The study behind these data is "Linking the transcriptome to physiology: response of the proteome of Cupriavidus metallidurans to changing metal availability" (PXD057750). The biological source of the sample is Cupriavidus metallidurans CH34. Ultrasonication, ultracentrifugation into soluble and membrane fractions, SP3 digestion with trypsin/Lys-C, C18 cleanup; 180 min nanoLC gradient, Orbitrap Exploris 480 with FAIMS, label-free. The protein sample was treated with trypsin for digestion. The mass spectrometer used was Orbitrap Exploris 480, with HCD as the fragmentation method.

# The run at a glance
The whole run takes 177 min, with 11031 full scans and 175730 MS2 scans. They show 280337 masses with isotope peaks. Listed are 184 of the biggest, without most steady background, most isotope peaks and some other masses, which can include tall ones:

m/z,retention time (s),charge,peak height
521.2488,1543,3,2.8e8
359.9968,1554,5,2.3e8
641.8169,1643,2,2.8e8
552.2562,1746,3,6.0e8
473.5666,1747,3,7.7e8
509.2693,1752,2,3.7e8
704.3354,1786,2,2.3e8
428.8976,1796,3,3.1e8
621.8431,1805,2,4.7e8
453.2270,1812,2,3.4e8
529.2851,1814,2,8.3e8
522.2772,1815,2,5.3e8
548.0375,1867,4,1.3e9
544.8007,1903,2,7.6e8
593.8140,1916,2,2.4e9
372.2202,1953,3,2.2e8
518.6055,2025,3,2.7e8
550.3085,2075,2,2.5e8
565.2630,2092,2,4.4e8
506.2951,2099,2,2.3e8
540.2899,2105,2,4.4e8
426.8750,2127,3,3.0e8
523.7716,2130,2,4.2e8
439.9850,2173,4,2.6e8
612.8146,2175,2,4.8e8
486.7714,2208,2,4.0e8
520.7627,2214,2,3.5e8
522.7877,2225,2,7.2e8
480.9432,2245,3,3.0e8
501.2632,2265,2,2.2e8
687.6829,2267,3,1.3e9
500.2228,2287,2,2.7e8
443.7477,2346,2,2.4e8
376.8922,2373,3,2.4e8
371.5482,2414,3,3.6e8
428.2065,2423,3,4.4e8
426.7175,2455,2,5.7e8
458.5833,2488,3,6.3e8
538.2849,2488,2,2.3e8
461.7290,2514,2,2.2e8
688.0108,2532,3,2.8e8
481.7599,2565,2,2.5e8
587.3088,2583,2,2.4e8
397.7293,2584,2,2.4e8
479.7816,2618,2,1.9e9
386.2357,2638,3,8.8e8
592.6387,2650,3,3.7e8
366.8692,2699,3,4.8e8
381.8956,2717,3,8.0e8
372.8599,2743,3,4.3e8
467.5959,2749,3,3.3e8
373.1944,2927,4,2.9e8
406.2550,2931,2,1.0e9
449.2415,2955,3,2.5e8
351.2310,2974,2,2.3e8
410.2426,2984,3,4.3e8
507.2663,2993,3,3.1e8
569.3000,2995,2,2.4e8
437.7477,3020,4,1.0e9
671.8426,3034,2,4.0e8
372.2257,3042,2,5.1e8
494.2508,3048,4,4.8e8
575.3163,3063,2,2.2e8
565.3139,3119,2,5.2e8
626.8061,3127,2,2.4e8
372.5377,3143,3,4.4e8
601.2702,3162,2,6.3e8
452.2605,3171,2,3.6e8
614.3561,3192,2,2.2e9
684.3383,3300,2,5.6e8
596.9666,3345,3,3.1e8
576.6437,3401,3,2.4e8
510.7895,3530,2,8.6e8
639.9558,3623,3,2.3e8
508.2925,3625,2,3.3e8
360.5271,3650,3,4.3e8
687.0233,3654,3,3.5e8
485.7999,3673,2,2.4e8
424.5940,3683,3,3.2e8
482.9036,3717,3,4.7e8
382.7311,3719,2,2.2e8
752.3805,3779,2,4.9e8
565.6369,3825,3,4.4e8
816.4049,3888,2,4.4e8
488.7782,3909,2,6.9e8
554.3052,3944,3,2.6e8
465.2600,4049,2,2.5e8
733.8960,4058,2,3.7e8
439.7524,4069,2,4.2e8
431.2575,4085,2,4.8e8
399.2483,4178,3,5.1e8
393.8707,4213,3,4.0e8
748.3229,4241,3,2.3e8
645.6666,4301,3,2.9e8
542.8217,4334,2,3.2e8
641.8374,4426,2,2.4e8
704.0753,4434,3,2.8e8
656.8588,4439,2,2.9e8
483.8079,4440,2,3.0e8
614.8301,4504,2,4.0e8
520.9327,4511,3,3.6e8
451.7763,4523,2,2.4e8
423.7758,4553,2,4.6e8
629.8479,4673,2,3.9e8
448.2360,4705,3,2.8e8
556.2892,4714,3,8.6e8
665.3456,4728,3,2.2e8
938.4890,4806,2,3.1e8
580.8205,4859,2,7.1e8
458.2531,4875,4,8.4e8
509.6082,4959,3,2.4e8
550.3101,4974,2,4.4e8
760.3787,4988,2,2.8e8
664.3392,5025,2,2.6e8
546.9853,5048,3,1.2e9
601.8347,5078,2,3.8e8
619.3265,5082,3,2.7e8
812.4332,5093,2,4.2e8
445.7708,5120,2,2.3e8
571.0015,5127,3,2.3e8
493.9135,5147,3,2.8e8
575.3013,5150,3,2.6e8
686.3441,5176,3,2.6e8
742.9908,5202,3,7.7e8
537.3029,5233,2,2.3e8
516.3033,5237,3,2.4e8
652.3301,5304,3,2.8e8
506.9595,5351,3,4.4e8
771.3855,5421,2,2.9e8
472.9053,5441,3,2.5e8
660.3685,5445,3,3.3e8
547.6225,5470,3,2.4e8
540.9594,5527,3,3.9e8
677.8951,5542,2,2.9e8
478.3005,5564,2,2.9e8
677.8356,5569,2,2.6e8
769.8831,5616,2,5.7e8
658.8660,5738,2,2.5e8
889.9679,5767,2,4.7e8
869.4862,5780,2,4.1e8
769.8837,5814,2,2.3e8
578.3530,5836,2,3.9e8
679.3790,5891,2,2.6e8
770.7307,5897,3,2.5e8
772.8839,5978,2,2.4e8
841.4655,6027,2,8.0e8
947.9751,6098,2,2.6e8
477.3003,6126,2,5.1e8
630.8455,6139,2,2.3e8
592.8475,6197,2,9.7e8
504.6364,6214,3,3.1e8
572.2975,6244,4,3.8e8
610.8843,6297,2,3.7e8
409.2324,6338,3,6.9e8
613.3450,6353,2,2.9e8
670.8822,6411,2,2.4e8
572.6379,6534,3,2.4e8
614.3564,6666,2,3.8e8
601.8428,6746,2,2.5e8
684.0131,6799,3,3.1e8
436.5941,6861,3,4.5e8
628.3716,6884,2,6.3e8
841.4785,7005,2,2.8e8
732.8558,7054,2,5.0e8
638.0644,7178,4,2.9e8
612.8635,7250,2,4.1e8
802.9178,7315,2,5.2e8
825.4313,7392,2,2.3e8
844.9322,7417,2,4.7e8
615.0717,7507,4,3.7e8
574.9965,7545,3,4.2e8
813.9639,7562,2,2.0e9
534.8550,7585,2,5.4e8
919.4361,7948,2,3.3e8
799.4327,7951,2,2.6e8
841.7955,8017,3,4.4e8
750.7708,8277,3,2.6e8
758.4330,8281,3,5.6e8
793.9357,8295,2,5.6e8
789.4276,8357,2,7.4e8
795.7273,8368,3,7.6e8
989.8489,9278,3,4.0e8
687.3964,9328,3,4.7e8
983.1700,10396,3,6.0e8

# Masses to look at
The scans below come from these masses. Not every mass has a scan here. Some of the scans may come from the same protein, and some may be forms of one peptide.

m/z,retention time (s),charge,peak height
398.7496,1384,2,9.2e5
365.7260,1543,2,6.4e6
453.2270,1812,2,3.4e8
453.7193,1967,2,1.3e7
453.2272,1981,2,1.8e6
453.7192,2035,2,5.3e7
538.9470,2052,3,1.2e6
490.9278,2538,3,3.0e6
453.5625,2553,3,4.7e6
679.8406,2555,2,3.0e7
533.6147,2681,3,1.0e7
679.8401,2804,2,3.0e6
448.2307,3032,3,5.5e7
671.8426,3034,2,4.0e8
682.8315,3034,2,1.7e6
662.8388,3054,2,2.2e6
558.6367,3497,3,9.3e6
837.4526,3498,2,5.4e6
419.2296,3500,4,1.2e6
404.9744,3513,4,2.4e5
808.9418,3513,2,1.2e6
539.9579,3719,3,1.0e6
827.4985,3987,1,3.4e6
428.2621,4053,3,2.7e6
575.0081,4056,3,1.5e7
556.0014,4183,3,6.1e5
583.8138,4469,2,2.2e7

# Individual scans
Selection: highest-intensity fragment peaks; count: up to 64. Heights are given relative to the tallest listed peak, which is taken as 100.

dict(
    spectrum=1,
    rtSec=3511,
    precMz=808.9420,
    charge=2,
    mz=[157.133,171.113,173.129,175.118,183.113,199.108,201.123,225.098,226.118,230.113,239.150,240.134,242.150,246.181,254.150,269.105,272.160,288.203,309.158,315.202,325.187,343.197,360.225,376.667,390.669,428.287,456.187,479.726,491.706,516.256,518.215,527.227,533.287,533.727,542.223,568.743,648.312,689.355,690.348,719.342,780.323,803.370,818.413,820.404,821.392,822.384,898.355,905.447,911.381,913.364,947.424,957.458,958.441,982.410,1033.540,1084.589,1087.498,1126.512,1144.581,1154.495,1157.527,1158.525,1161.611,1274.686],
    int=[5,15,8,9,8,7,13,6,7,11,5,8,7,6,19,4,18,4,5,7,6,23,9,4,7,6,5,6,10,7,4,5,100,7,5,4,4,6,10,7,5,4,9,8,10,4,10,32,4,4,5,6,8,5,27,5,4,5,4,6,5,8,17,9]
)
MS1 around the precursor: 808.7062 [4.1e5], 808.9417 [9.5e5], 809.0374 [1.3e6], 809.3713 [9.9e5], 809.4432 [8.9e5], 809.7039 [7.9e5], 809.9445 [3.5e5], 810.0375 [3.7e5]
Best hit: LSAALQKSVADPNFR
Conf.: near certain
Interpreted peaks:
m/z 533.287: y4
m/z 905.447: y8
m/z 1033.540: y9
m/z 343.197: b4
m/z 254.150: b3-H2O
m/z 272.160: b3
m/z 1161.611: y10
m/z 171.113: int(VA)
m/z 201.123: b2
m/z 230.113: int(SAA)
m/z 175.118: y1
m/z 818.413: y7
m/z 1274.686: y11
m/z 173.129: a2
m/z 183.113: b2-H2O
m/z 719.342: y6
m/z 315.202: a4
m/z 242.150: int(LQ)
m/z 516.256: y4-NH3
m/z 325.187: b4-H2O
m/z 1084.589: b11
m/z 648.312: y5
m/z 1144.581: y10-NH3

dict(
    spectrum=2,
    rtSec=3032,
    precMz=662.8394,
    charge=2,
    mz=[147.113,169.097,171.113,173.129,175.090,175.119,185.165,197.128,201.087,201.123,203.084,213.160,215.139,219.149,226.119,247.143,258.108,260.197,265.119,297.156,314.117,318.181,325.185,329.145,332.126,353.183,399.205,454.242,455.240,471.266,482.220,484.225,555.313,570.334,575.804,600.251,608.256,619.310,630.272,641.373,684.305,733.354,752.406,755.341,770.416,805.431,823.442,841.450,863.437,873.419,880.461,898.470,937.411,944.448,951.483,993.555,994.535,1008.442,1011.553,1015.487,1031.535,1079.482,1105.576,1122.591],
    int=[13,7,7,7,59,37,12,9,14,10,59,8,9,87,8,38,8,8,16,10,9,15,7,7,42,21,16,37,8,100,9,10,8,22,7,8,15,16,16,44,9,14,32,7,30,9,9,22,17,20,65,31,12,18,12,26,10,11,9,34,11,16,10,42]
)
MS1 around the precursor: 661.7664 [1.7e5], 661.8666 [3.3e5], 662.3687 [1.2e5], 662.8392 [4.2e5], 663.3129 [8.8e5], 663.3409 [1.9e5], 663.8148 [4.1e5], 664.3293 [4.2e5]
Best hit: no peptide assigned

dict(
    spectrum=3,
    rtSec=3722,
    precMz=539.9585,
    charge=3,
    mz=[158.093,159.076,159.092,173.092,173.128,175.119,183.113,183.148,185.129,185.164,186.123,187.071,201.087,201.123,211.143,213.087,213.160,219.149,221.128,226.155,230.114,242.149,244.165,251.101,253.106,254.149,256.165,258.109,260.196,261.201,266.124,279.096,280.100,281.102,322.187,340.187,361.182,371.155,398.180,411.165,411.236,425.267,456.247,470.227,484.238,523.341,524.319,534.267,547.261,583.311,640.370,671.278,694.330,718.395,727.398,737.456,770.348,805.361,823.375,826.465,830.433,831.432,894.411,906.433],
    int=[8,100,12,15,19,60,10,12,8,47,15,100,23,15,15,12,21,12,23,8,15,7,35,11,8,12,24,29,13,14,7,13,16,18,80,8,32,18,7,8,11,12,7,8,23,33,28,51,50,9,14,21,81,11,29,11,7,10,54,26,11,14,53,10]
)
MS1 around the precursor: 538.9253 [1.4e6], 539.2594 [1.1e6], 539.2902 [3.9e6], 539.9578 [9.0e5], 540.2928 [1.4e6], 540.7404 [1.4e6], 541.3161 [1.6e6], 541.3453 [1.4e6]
Compared with scan 1, this peptide measures about 0.98 Da heavier. The peaks in common include scan 1's b2 and y1. Moved by the same mass: that scan's y4 to 534.267, y8 to 906.433.
Best hit: LSAALQKSVADPN(deam)FR
Conf.: toss-up
Interpreted peaks:
m/z 322.187: y2
m/z 175.119: y1
m/z 534.267: y4
m/z 244.165: a3
m/z 256.165: int(AAL)
m/z 173.128: a2
m/z 201.123: b2
m/z 230.114: int(SAA)
m/z 254.149: b3-H2O
m/z 906.433: y8
m/z 183.113: b2-H2O
m/z 158.093: y1-NH3

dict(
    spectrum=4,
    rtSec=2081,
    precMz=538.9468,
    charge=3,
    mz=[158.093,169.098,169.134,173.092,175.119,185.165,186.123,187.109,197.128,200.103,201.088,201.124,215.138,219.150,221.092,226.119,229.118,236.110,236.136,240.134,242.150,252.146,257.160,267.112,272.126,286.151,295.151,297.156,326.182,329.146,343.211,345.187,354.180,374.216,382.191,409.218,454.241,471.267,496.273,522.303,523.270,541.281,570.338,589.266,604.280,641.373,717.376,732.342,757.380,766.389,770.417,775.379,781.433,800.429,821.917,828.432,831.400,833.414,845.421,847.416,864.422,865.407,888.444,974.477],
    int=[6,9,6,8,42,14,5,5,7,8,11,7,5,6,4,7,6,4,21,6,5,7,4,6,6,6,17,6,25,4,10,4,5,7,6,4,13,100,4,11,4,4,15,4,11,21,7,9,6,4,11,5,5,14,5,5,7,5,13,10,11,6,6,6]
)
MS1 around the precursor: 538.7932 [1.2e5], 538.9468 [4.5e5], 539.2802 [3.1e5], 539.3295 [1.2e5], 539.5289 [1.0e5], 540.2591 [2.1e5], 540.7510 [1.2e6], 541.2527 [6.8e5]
Best hit: (cam)-AKM(ox)AELGAEAVPAQR
Conf.: toss-up
Also possible: AK(cam)M(ox)AELGAEAVPAQR (long shot)
Interpreted peaks (best match):
m/z 471.267: y4
m/z 175.119: y1
m/z 236.136: y4 2+
m/z 641.373: y6
m/z 570.338: y5
m/z 845.421: b8
m/z 454.241: y4-NH3
m/z 201.088: int(AE)
m/z 770.417: y7
m/z 604.280: b5
m/z 169.098: int(PA)
m/z 200.103: int(AQ)
m/z 173.092: int(AE-CO)
m/z 374.216: y3
m/z 197.128: int(VP)
m/z 272.126: int(AEA)
m/z 286.151: y2-NH3
m/z 169.134: int(VP-CO)
m/z 158.093: y1-NH3
m/z 297.156: int(PAQ)
m/z 974.477: b9
m/z 229.118: b4-H2O 2+
m/z 240.134: b2-NH3
m/z 242.150: int(LGA)
m/z 257.160: b2
m/z 329.146: int(GAEA)

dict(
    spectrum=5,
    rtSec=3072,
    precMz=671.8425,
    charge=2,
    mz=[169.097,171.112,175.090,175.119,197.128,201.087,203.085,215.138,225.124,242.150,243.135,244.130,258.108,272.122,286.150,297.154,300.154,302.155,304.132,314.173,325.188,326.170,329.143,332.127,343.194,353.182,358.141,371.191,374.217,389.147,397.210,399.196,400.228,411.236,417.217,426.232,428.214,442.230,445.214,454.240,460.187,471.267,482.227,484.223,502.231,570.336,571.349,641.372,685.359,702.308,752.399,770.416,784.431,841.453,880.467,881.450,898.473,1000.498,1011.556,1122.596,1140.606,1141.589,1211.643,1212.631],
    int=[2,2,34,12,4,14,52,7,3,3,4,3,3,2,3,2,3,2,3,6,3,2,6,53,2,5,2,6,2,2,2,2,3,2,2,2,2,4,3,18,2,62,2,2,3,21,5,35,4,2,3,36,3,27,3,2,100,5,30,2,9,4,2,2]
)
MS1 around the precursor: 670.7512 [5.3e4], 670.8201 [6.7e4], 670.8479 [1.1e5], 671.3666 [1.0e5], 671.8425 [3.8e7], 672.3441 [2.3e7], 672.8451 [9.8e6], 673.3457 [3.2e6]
Best hit: MAELGAEAVPAQR
Conf.: near certain
Interpreted peaks:
m/z 898.473: y9
m/z 471.267: y4
m/z 332.127: b3
m/z 203.085: b2
m/z 770.416: y7
m/z 641.372: y6
m/z 175.090: a2
m/z 1011.556: y10
m/z 841.453: y8
m/z 570.336: y5
m/z 454.240: y4-NH3
m/z 201.087: int(AE)
m/z 175.119: y1
m/z 1140.606: y11
m/z 215.138: int(EL-CO)
m/z 314.173: int(AEL)
m/z 329.143: int(GAEA)
m/z 371.191: int(AELG)
m/z 243.135: int(EL)
m/z 197.128: int(VP)
m/z 286.150: y2-NH3
m/z 258.108: int(GAE)
m/z 880.467: y9-H2O
m/z 242.150: int(LGA)
m/z 304.132: a3
m/z 225.124: int(EL-H2O)
m/z 300.154: int(ELG)
m/z 502.231: b5
m/z 445.214: b4
m/z 752.399: y7-H2O
m/z 417.217: a4
m/z 1211.643: y12
m/z 171.112: int(LG)
m/z 297.154: int(PAQ)
m/z 484.223: b5-H2O
m/z 1122.596: y11-H2O
m/z 169.097: int(PA)
m/z 397.210: int(EAVP)
m/z 881.450: y9-NH3
m/z 702.308: b7
m/z 272.122: int(AEA)
m/z 374.217: y3

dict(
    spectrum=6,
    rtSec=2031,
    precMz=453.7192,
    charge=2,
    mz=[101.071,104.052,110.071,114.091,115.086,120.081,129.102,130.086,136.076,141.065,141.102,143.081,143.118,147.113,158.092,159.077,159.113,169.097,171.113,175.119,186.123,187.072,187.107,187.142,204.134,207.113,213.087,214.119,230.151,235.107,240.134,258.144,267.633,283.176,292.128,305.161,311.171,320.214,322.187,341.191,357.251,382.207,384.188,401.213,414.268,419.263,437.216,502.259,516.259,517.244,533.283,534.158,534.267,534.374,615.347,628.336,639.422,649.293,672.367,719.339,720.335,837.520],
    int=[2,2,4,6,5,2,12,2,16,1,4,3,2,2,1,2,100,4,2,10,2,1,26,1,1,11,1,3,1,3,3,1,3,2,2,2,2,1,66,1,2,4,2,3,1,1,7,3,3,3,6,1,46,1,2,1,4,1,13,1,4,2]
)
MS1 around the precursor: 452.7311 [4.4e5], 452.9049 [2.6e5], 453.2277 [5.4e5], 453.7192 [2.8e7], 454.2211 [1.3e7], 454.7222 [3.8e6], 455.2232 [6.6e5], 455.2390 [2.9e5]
Best hit: SVADPN(deam)FR
Conf.: near certain
Interpreted peaks:
m/z 159.113: a2
m/z 322.187: y2
m/z 534.267: y4
m/z 187.107: b2
m/z 175.119: y1
m/z 437.216: y3
m/z 720.335: y6
m/z 169.097: b2-H2O
m/z 240.134: b3-H2O
m/z 517.244: y4-NH3
m/z 267.633: y4 2+
m/z 516.259: y4-H2O
m/z 171.113: int(VA)
m/z 305.161: y2-NH3
m/z 159.077: int(AD-CO)
m/z 120.081: immonium F
m/z 143.118: int(VA-CO)
m/z 187.072: int(AD)
m/z 213.087: int(DP)
m/z 258.144: b3
m/z 158.092: y1-NH3
m/z 230.151: a3
m/z 649.293: y5

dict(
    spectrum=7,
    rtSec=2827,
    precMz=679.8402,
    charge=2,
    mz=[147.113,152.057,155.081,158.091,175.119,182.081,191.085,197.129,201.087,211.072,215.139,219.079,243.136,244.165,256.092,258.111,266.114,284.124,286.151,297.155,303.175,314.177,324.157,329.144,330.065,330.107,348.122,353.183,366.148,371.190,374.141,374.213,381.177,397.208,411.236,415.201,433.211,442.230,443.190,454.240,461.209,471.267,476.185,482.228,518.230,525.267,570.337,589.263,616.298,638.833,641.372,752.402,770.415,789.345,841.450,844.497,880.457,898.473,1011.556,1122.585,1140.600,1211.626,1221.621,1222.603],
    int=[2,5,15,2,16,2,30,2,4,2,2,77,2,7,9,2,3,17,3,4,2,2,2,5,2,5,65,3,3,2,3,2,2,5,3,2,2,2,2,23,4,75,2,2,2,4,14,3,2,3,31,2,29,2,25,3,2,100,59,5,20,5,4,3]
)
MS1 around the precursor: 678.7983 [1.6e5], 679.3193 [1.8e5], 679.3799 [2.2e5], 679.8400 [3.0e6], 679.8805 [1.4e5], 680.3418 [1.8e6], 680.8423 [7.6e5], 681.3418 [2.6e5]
Relative to scan 5, the neutral mass is about 16.00 Da heavier. Recurring here: that scan's y5, y6, y7, y8, y9, y10, y11 and y12. Shifted by that mass: that scan's b2 to 219.079, b3 to 348.122, b4 to 461.209, b5 to 518.230.
Best hit: M(ox)AELGAEAVPAQR
Conf.: near certain
Interpreted peaks:
m/z 898.473: y9
m/z 219.079: b2
m/z 471.267: y4
m/z 348.122: b3
m/z 1011.556: y10
m/z 641.372: y6
m/z 191.085: a2
m/z 770.415: y7
m/z 841.450: y8
m/z 454.240: y4-NH3
m/z 1140.600: y11
m/z 284.124: b3-CH4SO
m/z 175.119: y1
m/z 155.081: b2-CH4SO
m/z 570.337: y5
m/z 329.144: int(GAEA)
m/z 1211.626: y12
m/z 1122.585: y11-H2O
m/z 397.208: b4-CH4SO
m/z 461.209: b4
m/z 297.155: int(PAQ)
m/z 201.087: int(AE)
m/z 525.267: b6-CH4SO
m/z 286.151: y2-NH3
m/z 589.263: b6
m/z 158.091: y1-NH3
m/z 215.139: int(EL-CO)
m/z 752.402: y7-H2O
m/z 880.457: y9-H2O
m/z 433.211: a4
m/z 371.190: int(AELG)
m/z 374.213: y3
m/z 789.345: b8
m/z 258.111: int(GAE)
m/z 243.136: int(EL)
m/z 197.129: int(VP)
m/z 303.175: y2
m/z 518.230: b5

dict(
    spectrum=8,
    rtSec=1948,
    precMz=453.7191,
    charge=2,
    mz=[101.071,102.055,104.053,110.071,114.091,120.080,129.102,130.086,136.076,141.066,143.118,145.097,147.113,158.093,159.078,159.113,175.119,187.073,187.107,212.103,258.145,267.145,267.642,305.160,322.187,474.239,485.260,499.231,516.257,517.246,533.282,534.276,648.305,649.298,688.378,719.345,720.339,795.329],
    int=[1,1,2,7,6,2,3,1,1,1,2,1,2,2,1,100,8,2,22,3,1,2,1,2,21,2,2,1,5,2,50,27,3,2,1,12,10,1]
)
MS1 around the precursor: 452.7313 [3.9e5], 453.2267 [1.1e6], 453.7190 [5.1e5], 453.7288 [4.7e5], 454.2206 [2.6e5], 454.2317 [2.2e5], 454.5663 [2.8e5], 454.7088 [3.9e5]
The same precursor as scan 6. Shared peaks include that scan's b2, b3, y1, y2, y4, y5 and y6.
Best hit: SVADPN(deam)FR
Conf.: very likely
Interpreted peaks:
m/z 159.113: a2
m/z 534.276: y4
m/z 187.107: b2
m/z 322.187: y2
m/z 720.339: y6
m/z 175.119: y1
m/z 516.257: y4-H2O
m/z 305.160: y2-NH3
m/z 649.298: y5
m/z 517.246: y4-NH3
m/z 158.093: y1-NH3
m/z 120.080: immonium F
m/z 187.073: int(AD)
m/z 267.642: y4 2+
m/z 159.078: int(AD-CO)
m/z 258.145: b3

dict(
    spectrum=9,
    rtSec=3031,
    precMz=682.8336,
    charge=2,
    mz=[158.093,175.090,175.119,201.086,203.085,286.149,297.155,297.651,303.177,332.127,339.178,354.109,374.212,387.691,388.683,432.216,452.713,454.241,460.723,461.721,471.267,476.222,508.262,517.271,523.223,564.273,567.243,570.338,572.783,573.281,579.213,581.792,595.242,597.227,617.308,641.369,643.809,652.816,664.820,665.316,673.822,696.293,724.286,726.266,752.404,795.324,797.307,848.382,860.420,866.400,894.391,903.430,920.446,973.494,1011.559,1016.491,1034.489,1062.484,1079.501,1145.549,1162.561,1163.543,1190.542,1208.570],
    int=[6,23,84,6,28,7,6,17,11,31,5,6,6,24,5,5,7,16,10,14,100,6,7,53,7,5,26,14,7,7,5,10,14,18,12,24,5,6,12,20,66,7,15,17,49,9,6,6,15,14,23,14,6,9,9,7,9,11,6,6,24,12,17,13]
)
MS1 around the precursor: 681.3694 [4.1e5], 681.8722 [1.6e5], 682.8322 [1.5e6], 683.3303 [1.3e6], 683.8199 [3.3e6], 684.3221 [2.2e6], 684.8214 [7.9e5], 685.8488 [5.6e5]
Relative to scan 5, the neutral mass is about 21.98 Da heavier. Shared peaks include that scan's b2, b3, y1, y3, y4, y5 and y6. Shifted by that mass: scan 5's b7 to 724.286, y9 to 920.446.
Best hit: MAELGAEAVPAQR and a sodium ion in place of a proton (+21.982 Da), position not fixed by the fragments
Conf.: very likely
Interpreted peaks:
m/z 471.267: y4
m/z 175.119: y1
m/z 673.822: precursor-H2O 2+
m/z 517.271: y10 2+
m/z 332.127: b3
m/z 203.085: b2
m/z 387.691: y7-H2O 2+
m/z 641.369: y6
m/z 1162.561: y11
m/z 175.090: a2
m/z 894.391: b9
m/z 1190.542: b12
m/z 454.241: y4-NH3
m/z 724.286: b7
m/z 570.338: y5
m/z 866.400: a9
m/z 903.430: y9-NH3
m/z 617.308: y12 2+
m/z 1062.484: b11
m/z 303.177: y2
m/z 581.792: y11 2+
m/z 460.723: y9 2+
m/z 1034.489: a11
m/z 795.324: b8
m/z 1016.491: y10-NH3
m/z 573.281: b6
m/z 286.149: y2-NH3
m/z 508.262: y10-H2O 2+
m/z 696.293: a7
m/z 572.783: y11-H2O 2+
m/z 201.086: int(AE)
m/z 158.093: y1-NH3
m/z 297.155: int(PAQ)
m/z 1145.549: y11-NH3
m/z 374.212: y3
m/z 920.446: y9
m/z 432.216: y8 2+

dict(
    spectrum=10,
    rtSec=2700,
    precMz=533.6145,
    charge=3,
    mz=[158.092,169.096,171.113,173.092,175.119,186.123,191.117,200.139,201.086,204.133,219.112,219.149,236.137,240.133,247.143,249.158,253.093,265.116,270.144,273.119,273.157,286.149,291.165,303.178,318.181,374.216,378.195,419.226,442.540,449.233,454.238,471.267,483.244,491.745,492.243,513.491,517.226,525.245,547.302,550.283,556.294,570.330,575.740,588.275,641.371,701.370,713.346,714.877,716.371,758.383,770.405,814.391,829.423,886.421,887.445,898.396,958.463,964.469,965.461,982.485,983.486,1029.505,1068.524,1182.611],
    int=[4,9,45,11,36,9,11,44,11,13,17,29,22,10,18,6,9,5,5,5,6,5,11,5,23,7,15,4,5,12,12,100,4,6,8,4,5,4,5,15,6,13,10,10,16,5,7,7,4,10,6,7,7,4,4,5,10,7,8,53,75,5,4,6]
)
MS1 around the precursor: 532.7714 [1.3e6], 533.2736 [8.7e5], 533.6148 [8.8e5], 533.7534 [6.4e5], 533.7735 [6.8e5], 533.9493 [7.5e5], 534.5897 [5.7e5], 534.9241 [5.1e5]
Best hit: AK(cam)MAELGAEAVPAQR
Conf.: toss-up
Also possible: (cam)-AKMAELGAEAVPAQR (long shot); AKMAE(cam)LGAEAVPAQR (long shot)
Interpreted peaks (best match):
m/z 471.267: y4
m/z 175.119: y1
m/z 236.137: y4 2+
m/z 641.371: y6
m/z 570.330: y5
m/z 454.238: y4-NH3
m/z 588.275: b5
m/z 240.133: b2-NH3
m/z 758.383: b7
m/z 958.463: b9
m/z 829.423: b8
m/z 374.216: y3
m/z 770.405: y7
m/z 1029.505: b10
m/z 701.370: b6
m/z 286.149: y2-NH3
m/z 303.178: y2
m/z 158.092: y1-NH3

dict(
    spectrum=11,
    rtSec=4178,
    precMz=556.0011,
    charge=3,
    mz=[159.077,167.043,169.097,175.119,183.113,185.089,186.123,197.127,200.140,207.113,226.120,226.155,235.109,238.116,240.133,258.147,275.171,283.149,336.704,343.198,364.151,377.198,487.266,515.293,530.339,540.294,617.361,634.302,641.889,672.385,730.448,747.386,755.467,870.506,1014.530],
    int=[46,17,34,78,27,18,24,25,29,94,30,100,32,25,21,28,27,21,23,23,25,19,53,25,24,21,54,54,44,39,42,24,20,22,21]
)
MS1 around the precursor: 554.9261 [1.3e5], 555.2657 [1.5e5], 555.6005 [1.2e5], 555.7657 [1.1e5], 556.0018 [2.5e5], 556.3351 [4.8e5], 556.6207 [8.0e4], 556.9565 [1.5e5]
Best hit: GTPKPVIDKLSAALQK
Conf.: very likely
Interpreted peaks:
m/z 617.361: y6
m/z 159.077: b2
m/z 641.889: y12 2+
m/z 730.448: y7
m/z 258.147: y2-NH3
m/z 275.171: y2
m/z 238.116: b3-H2O
m/z 343.198: int(LSAA)

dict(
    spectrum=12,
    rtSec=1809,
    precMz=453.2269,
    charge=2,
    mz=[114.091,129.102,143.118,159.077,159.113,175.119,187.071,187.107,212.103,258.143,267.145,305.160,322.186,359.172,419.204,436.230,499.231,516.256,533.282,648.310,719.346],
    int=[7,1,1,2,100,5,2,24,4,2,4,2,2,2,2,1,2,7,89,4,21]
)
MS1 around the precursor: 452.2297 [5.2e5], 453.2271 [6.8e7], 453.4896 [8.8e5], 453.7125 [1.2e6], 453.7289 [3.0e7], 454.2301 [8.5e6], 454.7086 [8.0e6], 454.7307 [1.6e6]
Compared with scan 8, the neutral mass is about 0.98 Da lighter. The peaks in common include that scan's b2, b3, y1 and y2. Moved by the same mass, divided by the ion's charge: scan 8's y4 to 533.282, y4 2+ to 267.145, y5 to 648.310, y6 to 719.346.
Best hit: SVADPNFR
Conf.: near certain
Interpreted peaks:
m/z 159.113: a2
m/z 533.282: y4
m/z 187.107: b2
m/z 719.346: y6
m/z 516.256: y4-NH3
m/z 175.119: y1
m/z 267.145: y4 2+
m/z 648.310: y5
m/z 212.103: int(PN)
m/z 305.160: y2-NH3
m/z 419.204: y3-NH3
m/z 159.077: int(AD-CO)
m/z 322.186: y2
m/z 359.172: int(PNF)
m/z 187.071: int(AD)
m/z 258.143: b3
m/z 436.230: y3

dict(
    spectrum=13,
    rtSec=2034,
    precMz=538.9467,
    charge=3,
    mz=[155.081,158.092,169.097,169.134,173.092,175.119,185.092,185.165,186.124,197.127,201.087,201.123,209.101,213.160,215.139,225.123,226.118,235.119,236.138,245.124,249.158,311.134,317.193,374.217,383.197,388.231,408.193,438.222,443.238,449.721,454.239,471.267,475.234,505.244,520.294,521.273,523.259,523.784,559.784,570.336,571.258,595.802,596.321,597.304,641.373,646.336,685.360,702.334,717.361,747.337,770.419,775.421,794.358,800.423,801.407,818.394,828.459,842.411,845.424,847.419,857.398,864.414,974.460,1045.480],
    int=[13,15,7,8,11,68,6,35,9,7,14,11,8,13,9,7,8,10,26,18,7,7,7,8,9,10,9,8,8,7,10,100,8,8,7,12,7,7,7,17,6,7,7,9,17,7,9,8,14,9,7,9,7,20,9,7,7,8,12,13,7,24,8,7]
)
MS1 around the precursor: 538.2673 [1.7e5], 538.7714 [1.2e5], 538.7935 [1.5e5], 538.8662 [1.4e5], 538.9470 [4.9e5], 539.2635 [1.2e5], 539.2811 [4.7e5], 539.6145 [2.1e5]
Relative to scan 7, this peptide measures about 256.15 Da heavier. Shared peaks include scan 7's y1, y3, y4, y5, y6 and y7. Moved by the same mass: that scan's b2 to 475.234 (b4 here), b4 to 717.361 (b6 here), b6 to 845.424 (b8 here).
Best hit: AK(cam)M(ox)AELGAEAVPAQR
Conf.: toss-up
Also possible: (cam)-AKM(ox)AELGAEAVPAQR (long shot)
Interpreted peaks (best match):
m/z 471.267: y4
m/z 175.119: y1
m/z 236.138: y4 2+
m/z 641.373: y6
m/z 570.336: y5
m/z 158.092: y1-NH3
m/z 717.361: b6
m/z 201.087: int(AE)
m/z 845.424: b8
m/z 173.092: int(AE-CO)
m/z 454.239: y4-NH3
m/z 374.217: y3
m/z 974.460: b9
m/z 169.134: int(VP-CO)
m/z 475.234: b4
m/z 770.419: y7
m/z 169.097: int(PA)
m/z 197.127: int(VP)
m/z 523.259: b10 2+

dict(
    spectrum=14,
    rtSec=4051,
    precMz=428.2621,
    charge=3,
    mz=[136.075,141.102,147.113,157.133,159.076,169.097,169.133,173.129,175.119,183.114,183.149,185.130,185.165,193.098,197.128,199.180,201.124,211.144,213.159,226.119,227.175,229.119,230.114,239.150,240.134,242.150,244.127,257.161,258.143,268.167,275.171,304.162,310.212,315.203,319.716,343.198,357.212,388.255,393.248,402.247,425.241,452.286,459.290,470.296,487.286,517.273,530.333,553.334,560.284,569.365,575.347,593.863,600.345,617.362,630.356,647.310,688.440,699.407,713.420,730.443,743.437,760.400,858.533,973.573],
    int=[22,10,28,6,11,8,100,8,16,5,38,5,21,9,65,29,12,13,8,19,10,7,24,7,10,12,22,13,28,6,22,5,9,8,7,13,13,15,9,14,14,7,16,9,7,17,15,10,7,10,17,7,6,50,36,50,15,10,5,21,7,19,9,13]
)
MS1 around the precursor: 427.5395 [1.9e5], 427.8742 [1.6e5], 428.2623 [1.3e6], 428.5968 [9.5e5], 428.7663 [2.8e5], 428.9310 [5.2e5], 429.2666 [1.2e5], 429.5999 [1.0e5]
Relative to scan 11, this peptide measures about 383.22 Da lighter. Shared peaks include that scan's y2, y6 and y7.
Best hit: PVIDKLSAALQK
Conf.: near certain
Interpreted peaks:
m/z 169.133: a2
m/z 197.128: b2
m/z 617.362: y6
m/z 147.113: y1
m/z 258.143: y2-NH3
m/z 230.114: int(SAA)
m/z 275.171: y2
m/z 244.127: int(DK)
m/z 730.443: y7
m/z 185.165: int(VI-CO)
m/z 459.290: y4
m/z 530.333: y5
m/z 388.255: y3
m/z 425.241: b4
m/z 357.212: y7-NH3 2+
m/z 257.161: y2-H2O
m/z 343.198: int(LSAA)
m/z 973.573: y9
m/z 242.150: int(LQ)
m/z 201.124: int(LS)
m/z 159.076: int(SA)
m/z 553.334: b5
m/z 858.533: y8
m/z 310.212: b3
m/z 470.296: int(IDKL)
m/z 173.129: int(LS-CO)
m/z 213.159: int(VI)
m/z 487.286: y9 2+
m/z 229.119: int(ID)
m/z 268.167: b5-H2O 2+
m/z 157.133: int(AL-CO)
m/z 185.130: int(AL)
m/z 183.114: int(LS-H2O)
m/z 713.420: y7-NH3

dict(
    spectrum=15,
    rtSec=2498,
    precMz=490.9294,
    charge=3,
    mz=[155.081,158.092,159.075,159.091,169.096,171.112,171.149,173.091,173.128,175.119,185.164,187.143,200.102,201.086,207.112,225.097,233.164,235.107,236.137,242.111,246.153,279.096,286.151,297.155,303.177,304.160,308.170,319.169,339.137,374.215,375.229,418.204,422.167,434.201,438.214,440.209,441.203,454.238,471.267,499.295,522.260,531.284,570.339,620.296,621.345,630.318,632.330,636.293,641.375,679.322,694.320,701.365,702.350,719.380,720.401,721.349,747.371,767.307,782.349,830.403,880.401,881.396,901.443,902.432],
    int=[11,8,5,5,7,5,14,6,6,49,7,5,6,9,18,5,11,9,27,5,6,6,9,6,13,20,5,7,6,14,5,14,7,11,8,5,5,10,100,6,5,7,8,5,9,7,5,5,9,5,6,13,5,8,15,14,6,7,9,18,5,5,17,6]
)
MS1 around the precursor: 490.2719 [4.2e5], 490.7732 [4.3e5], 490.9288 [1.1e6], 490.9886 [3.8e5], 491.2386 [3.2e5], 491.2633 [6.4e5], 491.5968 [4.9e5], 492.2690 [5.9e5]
Against scan 5, this peptide measures about 128.10 Da heavier. The peaks in common include scan 5's y1, y3, y4, y5 and y6. Shifted by that mass: scan 5's b7 to 830.403 (b8 here).
Best hit: KMAELGAEAVPAQR
Conf.: near certain
Interpreted peaks:
m/z 471.267: y4
m/z 175.119: y1
m/z 236.137: y4 2+
m/z 830.403: b8
m/z 901.443: b9
m/z 374.215: y3
m/z 701.365: b7
m/z 303.177: y2
m/z 454.238: y4-NH3
m/z 641.375: y6
m/z 286.151: y2-NH3
m/z 201.086: int(AE)
m/z 570.339: y5
m/z 158.092: y1-NH3
m/z 169.096: int(PA)
m/z 173.091: int(AE-CO)
m/z 297.155: int(PAQ)
m/z 200.102: int(AQ)
m/z 171.112: int(LG)

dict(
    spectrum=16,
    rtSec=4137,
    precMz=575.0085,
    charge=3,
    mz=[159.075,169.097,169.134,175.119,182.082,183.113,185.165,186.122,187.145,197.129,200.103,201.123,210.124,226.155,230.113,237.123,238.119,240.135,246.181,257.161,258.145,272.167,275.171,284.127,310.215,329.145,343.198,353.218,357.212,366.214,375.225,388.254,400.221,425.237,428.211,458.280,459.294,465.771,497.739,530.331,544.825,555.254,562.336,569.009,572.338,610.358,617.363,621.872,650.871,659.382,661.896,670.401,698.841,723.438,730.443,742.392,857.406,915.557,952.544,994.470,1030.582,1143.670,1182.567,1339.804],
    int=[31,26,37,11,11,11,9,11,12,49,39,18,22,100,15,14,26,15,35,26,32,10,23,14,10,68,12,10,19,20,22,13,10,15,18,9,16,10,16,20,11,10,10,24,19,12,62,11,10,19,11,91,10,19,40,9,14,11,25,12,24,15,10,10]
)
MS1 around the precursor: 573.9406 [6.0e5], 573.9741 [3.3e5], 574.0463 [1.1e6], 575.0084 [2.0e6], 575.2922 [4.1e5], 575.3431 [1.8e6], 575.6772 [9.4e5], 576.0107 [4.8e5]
Relative to scan 11, this peptide measures about 57.02 Da heavier. Recurring here: that scan's b2, y2, y6 and y7. Shifted by that mass, divided by the ion's charge: that scan's y12 2+ to 670.401.
Best hit: GTPKPVIDK(cam)LSAALQK
Conf.: very likely
Interpreted peaks:
m/z 226.155: int(PK)
m/z 670.401: y12 2+
m/z 617.363: y6
m/z 197.129: int(PV)
m/z 730.443: y7
m/z 169.134: int(PV-CO)
m/z 258.145: y2-NH3
m/z 159.075: b2
m/z 257.161: y2-H2O
m/z 238.119: b3-H2O
m/z 1030.582: y9
m/z 569.009: precursor-H2O 3+
m/z 275.171: y2
m/z 366.214: b4-H2O
m/z 530.331: y5
m/z 572.338: y10 2+
m/z 357.212: y7-NH3 2+
m/z 659.382: b13-H2O 2+
m/z 723.438: int(PVIDK(cam)L)
m/z 201.123: int(LS)
m/z 459.294: y4
m/z 425.237: int(PVID)
m/z 1143.670: y10
m/z 230.113: int(SAA)
m/z 388.254: y3
m/z 343.198: int(LSAA)
m/z 610.358: int(PVIDK(cam))
m/z 183.113: int(LS-H2O)
m/z 915.557: y8
m/z 544.825: b10-H2O 2+
m/z 661.896: y12-NH3 2+
m/z 621.872: y11 2+
m/z 1339.804: y12
m/z 562.336: b6-H2O
m/z 458.280: y8 2+

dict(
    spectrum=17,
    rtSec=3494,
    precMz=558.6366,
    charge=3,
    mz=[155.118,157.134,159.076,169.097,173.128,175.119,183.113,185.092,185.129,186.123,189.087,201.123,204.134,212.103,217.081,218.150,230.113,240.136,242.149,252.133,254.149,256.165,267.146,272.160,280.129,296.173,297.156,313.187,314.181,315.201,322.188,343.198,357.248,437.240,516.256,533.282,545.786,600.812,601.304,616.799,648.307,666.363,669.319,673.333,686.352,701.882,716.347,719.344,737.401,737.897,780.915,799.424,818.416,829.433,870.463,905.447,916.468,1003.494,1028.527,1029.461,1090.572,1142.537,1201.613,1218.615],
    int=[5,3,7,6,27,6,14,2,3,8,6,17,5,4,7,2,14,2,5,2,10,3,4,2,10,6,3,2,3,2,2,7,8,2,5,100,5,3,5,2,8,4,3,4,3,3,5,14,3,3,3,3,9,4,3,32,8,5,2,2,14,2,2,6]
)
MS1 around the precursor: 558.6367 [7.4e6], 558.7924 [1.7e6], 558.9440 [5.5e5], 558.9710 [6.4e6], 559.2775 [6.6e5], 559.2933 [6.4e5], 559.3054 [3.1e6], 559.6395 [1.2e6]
Relative to scan 1, the neutral mass is about 57.02 Da heavier. The peaks in common include scan 1's b3, b4, y1, y4, y5, y6, y7 and y8. Shifted by that mass: scan 1's y9 to 1090.572, y10 to 1218.615.
Best hit: LSAALQK(cam)SVADPNFR
Conf.: very likely
Interpreted peaks:
m/z 533.282: y4
m/z 905.447: y8
m/z 173.128: a2
m/z 201.123: b2
m/z 183.113: b2-H2O
m/z 230.113: int(SAA)
m/z 719.344: y6
m/z 1090.572: y9
m/z 254.149: b3-H2O
m/z 818.416: y7
m/z 648.307: y5
m/z 343.198: b4
m/z 159.076: int(SA)
m/z 175.119: y1
m/z 1218.615: y10
m/z 516.256: y4-NH3
m/z 242.149: int(LQ)
m/z 601.304: y10-NH3 2+
m/z 545.786: y9 2+
m/z 666.363: y11 2+
m/z 212.103: int(PN)
m/z 267.146: y4 2+
m/z 780.915: y14 2+
m/z 737.897: y13 2+ 13C
m/z 185.129: int(AL)
m/z 256.165: int(AAL)
m/z 737.401: y13 2+
m/z 314.181: int(QK(cam))
m/z 157.134: int(AL-CO)
m/z 600.812: y10-H2O 2+
m/z 701.882: y12 2+
m/z 272.160: b3
m/z 315.201: a4
m/z 1201.613: y10-NH3
m/z 313.187: int(ALQ)
m/z 322.188: y2

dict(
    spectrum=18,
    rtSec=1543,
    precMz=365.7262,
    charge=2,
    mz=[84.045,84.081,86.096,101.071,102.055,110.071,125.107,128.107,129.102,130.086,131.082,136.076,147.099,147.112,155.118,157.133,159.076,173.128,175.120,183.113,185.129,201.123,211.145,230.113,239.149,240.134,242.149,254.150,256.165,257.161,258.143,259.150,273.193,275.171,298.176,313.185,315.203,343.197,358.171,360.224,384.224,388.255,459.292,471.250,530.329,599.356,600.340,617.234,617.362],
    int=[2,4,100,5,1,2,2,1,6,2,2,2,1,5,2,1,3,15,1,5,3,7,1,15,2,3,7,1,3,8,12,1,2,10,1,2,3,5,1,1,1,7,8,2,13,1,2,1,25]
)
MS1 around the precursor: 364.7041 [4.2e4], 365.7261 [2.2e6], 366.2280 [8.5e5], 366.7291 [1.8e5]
Relative to scan 14, the neutral mass is about 552.33 Da lighter. The peaks in common include that scan's y1, y2, y3, y4, y5 and y6.
Best hit: LSAALQK
Conf.: near certain
Interpreted peaks:
m/z 86.096: immonium L/I
m/z 617.362: y6
m/z 230.113: int(SAA)
m/z 173.128: a2
m/z 530.329: y5
m/z 258.143: y2-NH3
m/z 275.171: y2
m/z 459.292: y4
m/z 257.161: y2-H2O
m/z 242.149: int(LQ)
m/z 388.255: y3
m/z 201.123: b2
m/z 129.102: y1-H2O
m/z 101.071: immonium Q
m/z 147.112: y1
m/z 343.197: b4
m/z 183.113: b2-H2O
m/z 84.081: immonium K-NH3
m/z 159.076: int(SA)
m/z 256.165: int(AAL)
m/z 315.203: a4
m/z 185.129: int(AL)
m/z 84.045: immonium Q-NH3
m/z 313.185: int(ALQ)
m/z 131.082: int(SA-CO)
m/z 600.340: y6-NH3
m/z 130.086: y1-NH3
m/z 599.356: y6-H2O
m/z 157.133: int(AL-CO)
m/z 384.224: int(AALQ)
m/z 254.150: b3-H2O

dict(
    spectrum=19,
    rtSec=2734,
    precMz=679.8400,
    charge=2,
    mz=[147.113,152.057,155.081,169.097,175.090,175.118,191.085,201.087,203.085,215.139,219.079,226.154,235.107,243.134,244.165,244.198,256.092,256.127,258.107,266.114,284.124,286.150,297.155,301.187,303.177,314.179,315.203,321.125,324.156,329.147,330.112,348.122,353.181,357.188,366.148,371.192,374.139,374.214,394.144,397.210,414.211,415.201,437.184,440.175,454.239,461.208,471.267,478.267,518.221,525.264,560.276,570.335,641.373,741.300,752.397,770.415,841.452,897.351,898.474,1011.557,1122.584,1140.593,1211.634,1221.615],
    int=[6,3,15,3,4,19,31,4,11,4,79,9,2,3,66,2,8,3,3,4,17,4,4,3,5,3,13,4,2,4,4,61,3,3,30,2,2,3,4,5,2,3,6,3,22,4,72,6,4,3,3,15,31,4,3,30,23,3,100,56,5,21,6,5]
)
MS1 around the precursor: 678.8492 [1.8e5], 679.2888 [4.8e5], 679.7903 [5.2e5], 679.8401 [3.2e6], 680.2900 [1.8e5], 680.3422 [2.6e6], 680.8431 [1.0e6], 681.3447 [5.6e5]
Same precursor as scan 7, but 2 min earlier. Recurring here: that scan's y5, y6, y7, y8, y9, y10, y11 and y12.
Best hit: M(ox)AELGAEAVPAQR
Conf.: near certain
Interpreted peaks:
m/z 898.474: y9
m/z 219.079: b2
m/z 471.267: y4
m/z 348.122: b3
m/z 1011.557: y10
m/z 191.085: a2
m/z 641.373: y6
m/z 770.415: y7
m/z 841.452: y8
m/z 454.239: y4-NH3
m/z 1140.593: y11
m/z 175.118: y1
m/z 284.124: b3-CH4SO
m/z 155.081: b2-CH4SO
m/z 570.335: y5
m/z 1211.634: y12
m/z 397.210: b4-CH4SO
m/z 303.177: y2
m/z 1122.584: y11-H2O
m/z 201.087: int(AE)
m/z 286.150: y2-NH3
m/z 461.208: b4
m/z 329.147: int(GAEA)
m/z 330.112: b3-H2O
m/z 297.155: int(PAQ)
m/z 215.139: int(EL-CO)
m/z 525.264: b6-CH4SO
m/z 243.134: int(EL)
m/z 752.397: y7-H2O
m/z 169.097: int(PA)
m/z 258.107: int(GAE)
m/z 374.214: y3
m/z 357.188: y3-NH3
m/z 371.192: int(AELG)

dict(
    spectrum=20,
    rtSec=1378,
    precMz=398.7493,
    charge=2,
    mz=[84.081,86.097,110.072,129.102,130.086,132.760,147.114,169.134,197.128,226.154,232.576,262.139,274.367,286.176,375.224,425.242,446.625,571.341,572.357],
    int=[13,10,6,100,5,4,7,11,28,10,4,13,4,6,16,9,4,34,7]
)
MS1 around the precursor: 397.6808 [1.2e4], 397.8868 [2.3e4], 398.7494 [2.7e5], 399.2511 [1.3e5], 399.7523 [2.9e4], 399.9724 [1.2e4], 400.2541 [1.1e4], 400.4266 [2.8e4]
Best hit: PKPVIDK
Conf.: near certain
Interpreted peaks:
m/z 129.102: y1-H2O
m/z 571.341: y5
m/z 375.224: y3
m/z 84.081: immonium K-NH3
m/z 262.139: y2
m/z 86.097: immonium L/I
m/z 226.154: b2
m/z 425.242: int(PVID)
m/z 147.114: y1
m/z 286.176: y5 2+
m/z 130.086: y1-NH3

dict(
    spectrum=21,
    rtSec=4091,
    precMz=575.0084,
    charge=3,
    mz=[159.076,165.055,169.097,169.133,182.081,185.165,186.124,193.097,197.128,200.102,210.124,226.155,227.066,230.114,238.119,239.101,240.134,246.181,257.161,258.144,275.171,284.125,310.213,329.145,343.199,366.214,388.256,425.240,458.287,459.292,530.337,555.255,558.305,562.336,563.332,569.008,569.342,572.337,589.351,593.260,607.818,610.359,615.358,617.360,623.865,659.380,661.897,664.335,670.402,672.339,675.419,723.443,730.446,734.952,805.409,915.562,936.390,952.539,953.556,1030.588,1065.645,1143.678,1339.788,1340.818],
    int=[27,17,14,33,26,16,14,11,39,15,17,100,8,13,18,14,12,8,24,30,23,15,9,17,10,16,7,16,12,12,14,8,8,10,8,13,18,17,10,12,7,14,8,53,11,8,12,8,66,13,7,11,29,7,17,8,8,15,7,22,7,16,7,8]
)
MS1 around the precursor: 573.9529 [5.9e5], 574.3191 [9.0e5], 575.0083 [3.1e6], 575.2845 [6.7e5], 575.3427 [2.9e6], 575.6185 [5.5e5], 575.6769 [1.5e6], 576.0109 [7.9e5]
The same precursor as scan 16. The peaks in common include that scan's y7, y8, y8 2+, y9, y10, y10 2+, y12 and y12 2+.
Best hit: GTPKPVIDK(cam)LSAALQK
Conf.: very likely
Interpreted peaks:
m/z 226.155: int(PK)
m/z 670.402: y12 2+
m/z 617.360: y6
m/z 197.128: int(PV)
m/z 169.133: int(PV-CO)
m/z 258.144: y2-NH3
m/z 730.446: y7
m/z 159.076: b2
m/z 257.161: y2-H2O
m/z 275.171: y2
m/z 1030.588: y9
m/z 238.119: b3-H2O
m/z 569.342: precursor-H2O 3+ 13C
m/z 572.337: y10 2+
m/z 425.240: int(PVID)
m/z 1143.678: y10
m/z 366.214: b4-H2O
m/z 610.359: int(PVIDK(cam))
m/z 230.114: int(SAA)
m/z 569.008: precursor-H2O 3+
m/z 459.292: y4
m/z 458.287: y8 2+
m/z 623.865: b12-H2O 2+
m/z 723.443: int(PVIDK(cam)L)
m/z 343.199: int(LSAA)
m/z 562.336: b6-H2O
m/z 310.213: int(PVI)
m/z 915.562: y8
m/z 659.380: b13-H2O 2+
m/z 563.332: y10-H2O 2+
m/z 1339.788: y12
m/z 388.256: y3
m/z 675.419: b7-H2O

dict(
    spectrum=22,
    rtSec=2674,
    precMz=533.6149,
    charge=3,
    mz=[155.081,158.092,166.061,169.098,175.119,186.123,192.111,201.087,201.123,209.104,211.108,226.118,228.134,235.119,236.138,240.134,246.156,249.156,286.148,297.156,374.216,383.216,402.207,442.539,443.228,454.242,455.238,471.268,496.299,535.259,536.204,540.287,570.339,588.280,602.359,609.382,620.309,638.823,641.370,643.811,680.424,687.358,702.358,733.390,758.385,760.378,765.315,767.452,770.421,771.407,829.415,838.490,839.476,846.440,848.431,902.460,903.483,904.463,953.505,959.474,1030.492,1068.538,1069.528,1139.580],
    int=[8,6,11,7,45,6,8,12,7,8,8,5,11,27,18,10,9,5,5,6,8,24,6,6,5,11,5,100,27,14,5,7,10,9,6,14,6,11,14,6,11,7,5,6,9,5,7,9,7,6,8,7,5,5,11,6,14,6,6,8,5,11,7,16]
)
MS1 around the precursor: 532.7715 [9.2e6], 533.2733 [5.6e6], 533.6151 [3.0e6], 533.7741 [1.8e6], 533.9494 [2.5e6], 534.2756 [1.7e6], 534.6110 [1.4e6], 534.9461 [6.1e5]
Best hit: (cam)-AKMAELGAEAVPAQR
Conf.: toss-up
Also possible: AK(cam)MAELGAEAVPAQR (long shot)
Interpreted peaks (best match):
m/z 471.268: y4
m/z 175.119: y1
m/z 236.138: y4 2+
m/z 641.370: y6
m/z 454.242: y4-NH3
m/z 570.339: y5
m/z 240.134: b2-NH3
m/z 588.280: b5
m/z 758.385: b7
m/z 374.216: y3
m/z 829.415: b8
m/z 770.421: y7
m/z 297.156: int(PAQ)
m/z 158.092: y1-NH3
m/z 286.148: y2-NH3

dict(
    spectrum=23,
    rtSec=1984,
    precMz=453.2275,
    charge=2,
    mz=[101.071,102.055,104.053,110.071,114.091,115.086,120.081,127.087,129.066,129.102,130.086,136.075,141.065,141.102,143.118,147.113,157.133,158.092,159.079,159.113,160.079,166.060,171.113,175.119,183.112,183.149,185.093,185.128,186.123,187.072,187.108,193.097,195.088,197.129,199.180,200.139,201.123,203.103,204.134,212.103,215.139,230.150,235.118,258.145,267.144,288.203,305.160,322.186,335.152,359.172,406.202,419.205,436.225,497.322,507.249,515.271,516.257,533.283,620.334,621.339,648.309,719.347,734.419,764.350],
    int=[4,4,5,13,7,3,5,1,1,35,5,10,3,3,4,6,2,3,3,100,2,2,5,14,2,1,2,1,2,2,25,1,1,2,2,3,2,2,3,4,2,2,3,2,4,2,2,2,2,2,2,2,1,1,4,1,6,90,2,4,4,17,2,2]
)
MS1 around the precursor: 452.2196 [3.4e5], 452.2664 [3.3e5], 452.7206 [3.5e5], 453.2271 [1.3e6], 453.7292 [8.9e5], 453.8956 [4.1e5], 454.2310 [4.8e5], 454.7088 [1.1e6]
The same precursor as scan 12, but 3 min later. Recurring here: scan 12's b3, y1, y2, y3, y4, y4 2+, y5 and y6.
Best hit: SVADPNFR
Conf.: near certain
Interpreted peaks:
m/z 159.113: a2
m/z 533.283: y4
m/z 187.108: b2
m/z 719.347: y6
m/z 175.119: y1
m/z 516.257: y4-NH3
m/z 120.081: immonium F
m/z 171.113: int(VA)
m/z 267.144: y4 2+
m/z 648.309: y5
m/z 143.118: int(VA-CO)
m/z 212.103: int(PN)
m/z 158.092: y1-NH3
m/z 187.072: int(AD)
m/z 258.145: b3
m/z 322.186: y2
m/z 419.205: y3-NH3
m/z 305.160: y2-NH3
m/z 359.172: int(PNF)
m/z 230.150: a3
m/z 515.271: y4-H2O
m/z 436.225: y3

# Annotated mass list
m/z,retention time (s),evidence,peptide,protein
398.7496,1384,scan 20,PKPVIDK,bug
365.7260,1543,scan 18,LSAALQK,bug
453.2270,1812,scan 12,SVADPNFR,bug
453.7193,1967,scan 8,SVADPN(deam)FR,bug
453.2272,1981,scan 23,SVADPNFR,bug
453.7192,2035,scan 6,SVADPN(deam)FR,bug
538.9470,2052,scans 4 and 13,AK(cam)M(ox)AELGAEAVPAQR (uncertain),"bug, if the peptide is right"
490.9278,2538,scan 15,KMAELGAEAVPAQR,bug
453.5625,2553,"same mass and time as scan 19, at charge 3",M(ox)AELGAEAVPAQR,bug
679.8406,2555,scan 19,M(ox)AELGAEAVPAQR,bug
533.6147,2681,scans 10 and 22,AK(cam)MAELGAEAVPAQR (only a guess),"bug, if the peptide is right"
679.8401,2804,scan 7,M(ox)AELGAEAVPAQR,bug
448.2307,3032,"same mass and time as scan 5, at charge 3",MAELGAEAVPAQR,bug
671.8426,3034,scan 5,MAELGAEAVPAQR,bug
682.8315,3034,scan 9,MAELGAEAVPAQR with a sodium ion in place of a proton (+21.982 Da); the site is not settled,bug
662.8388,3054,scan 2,unknown,-
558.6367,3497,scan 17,LSAALQK(cam)SVADPNFR,bug
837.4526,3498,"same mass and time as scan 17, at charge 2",LSAALQK(cam)SVADPNFR,bug
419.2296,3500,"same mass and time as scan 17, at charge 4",LSAALQK(cam)SVADPNFR,bug
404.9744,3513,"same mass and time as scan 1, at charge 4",LSAALQKSVADPNFR,bug
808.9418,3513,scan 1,LSAALQKSVADPNFR,bug
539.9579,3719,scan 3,LSAALQKSVADPN(deam)FR (uncertain),"bug, if the peptide is right"
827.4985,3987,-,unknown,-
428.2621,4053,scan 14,PVIDKLSAALQK,bug
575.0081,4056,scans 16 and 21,GTPKPVIDK(cam)LSAALQK,bug
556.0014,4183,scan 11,GTPKPVIDKLSAALQK,bug
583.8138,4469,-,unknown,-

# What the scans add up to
- Scans 1, 5, 6, 7, 8, 9, 11, 12, 14, 15, 16, 17, 18, 19, 20, 21 and 23: 8 peptides of Extra-cytoplasmic Solute Receptor (bug, Q1LS60). These scans cover residues 261-284 and 286-299 of its 328 residues. Scans 3, 4, 10, 13 and 22 may belong here too.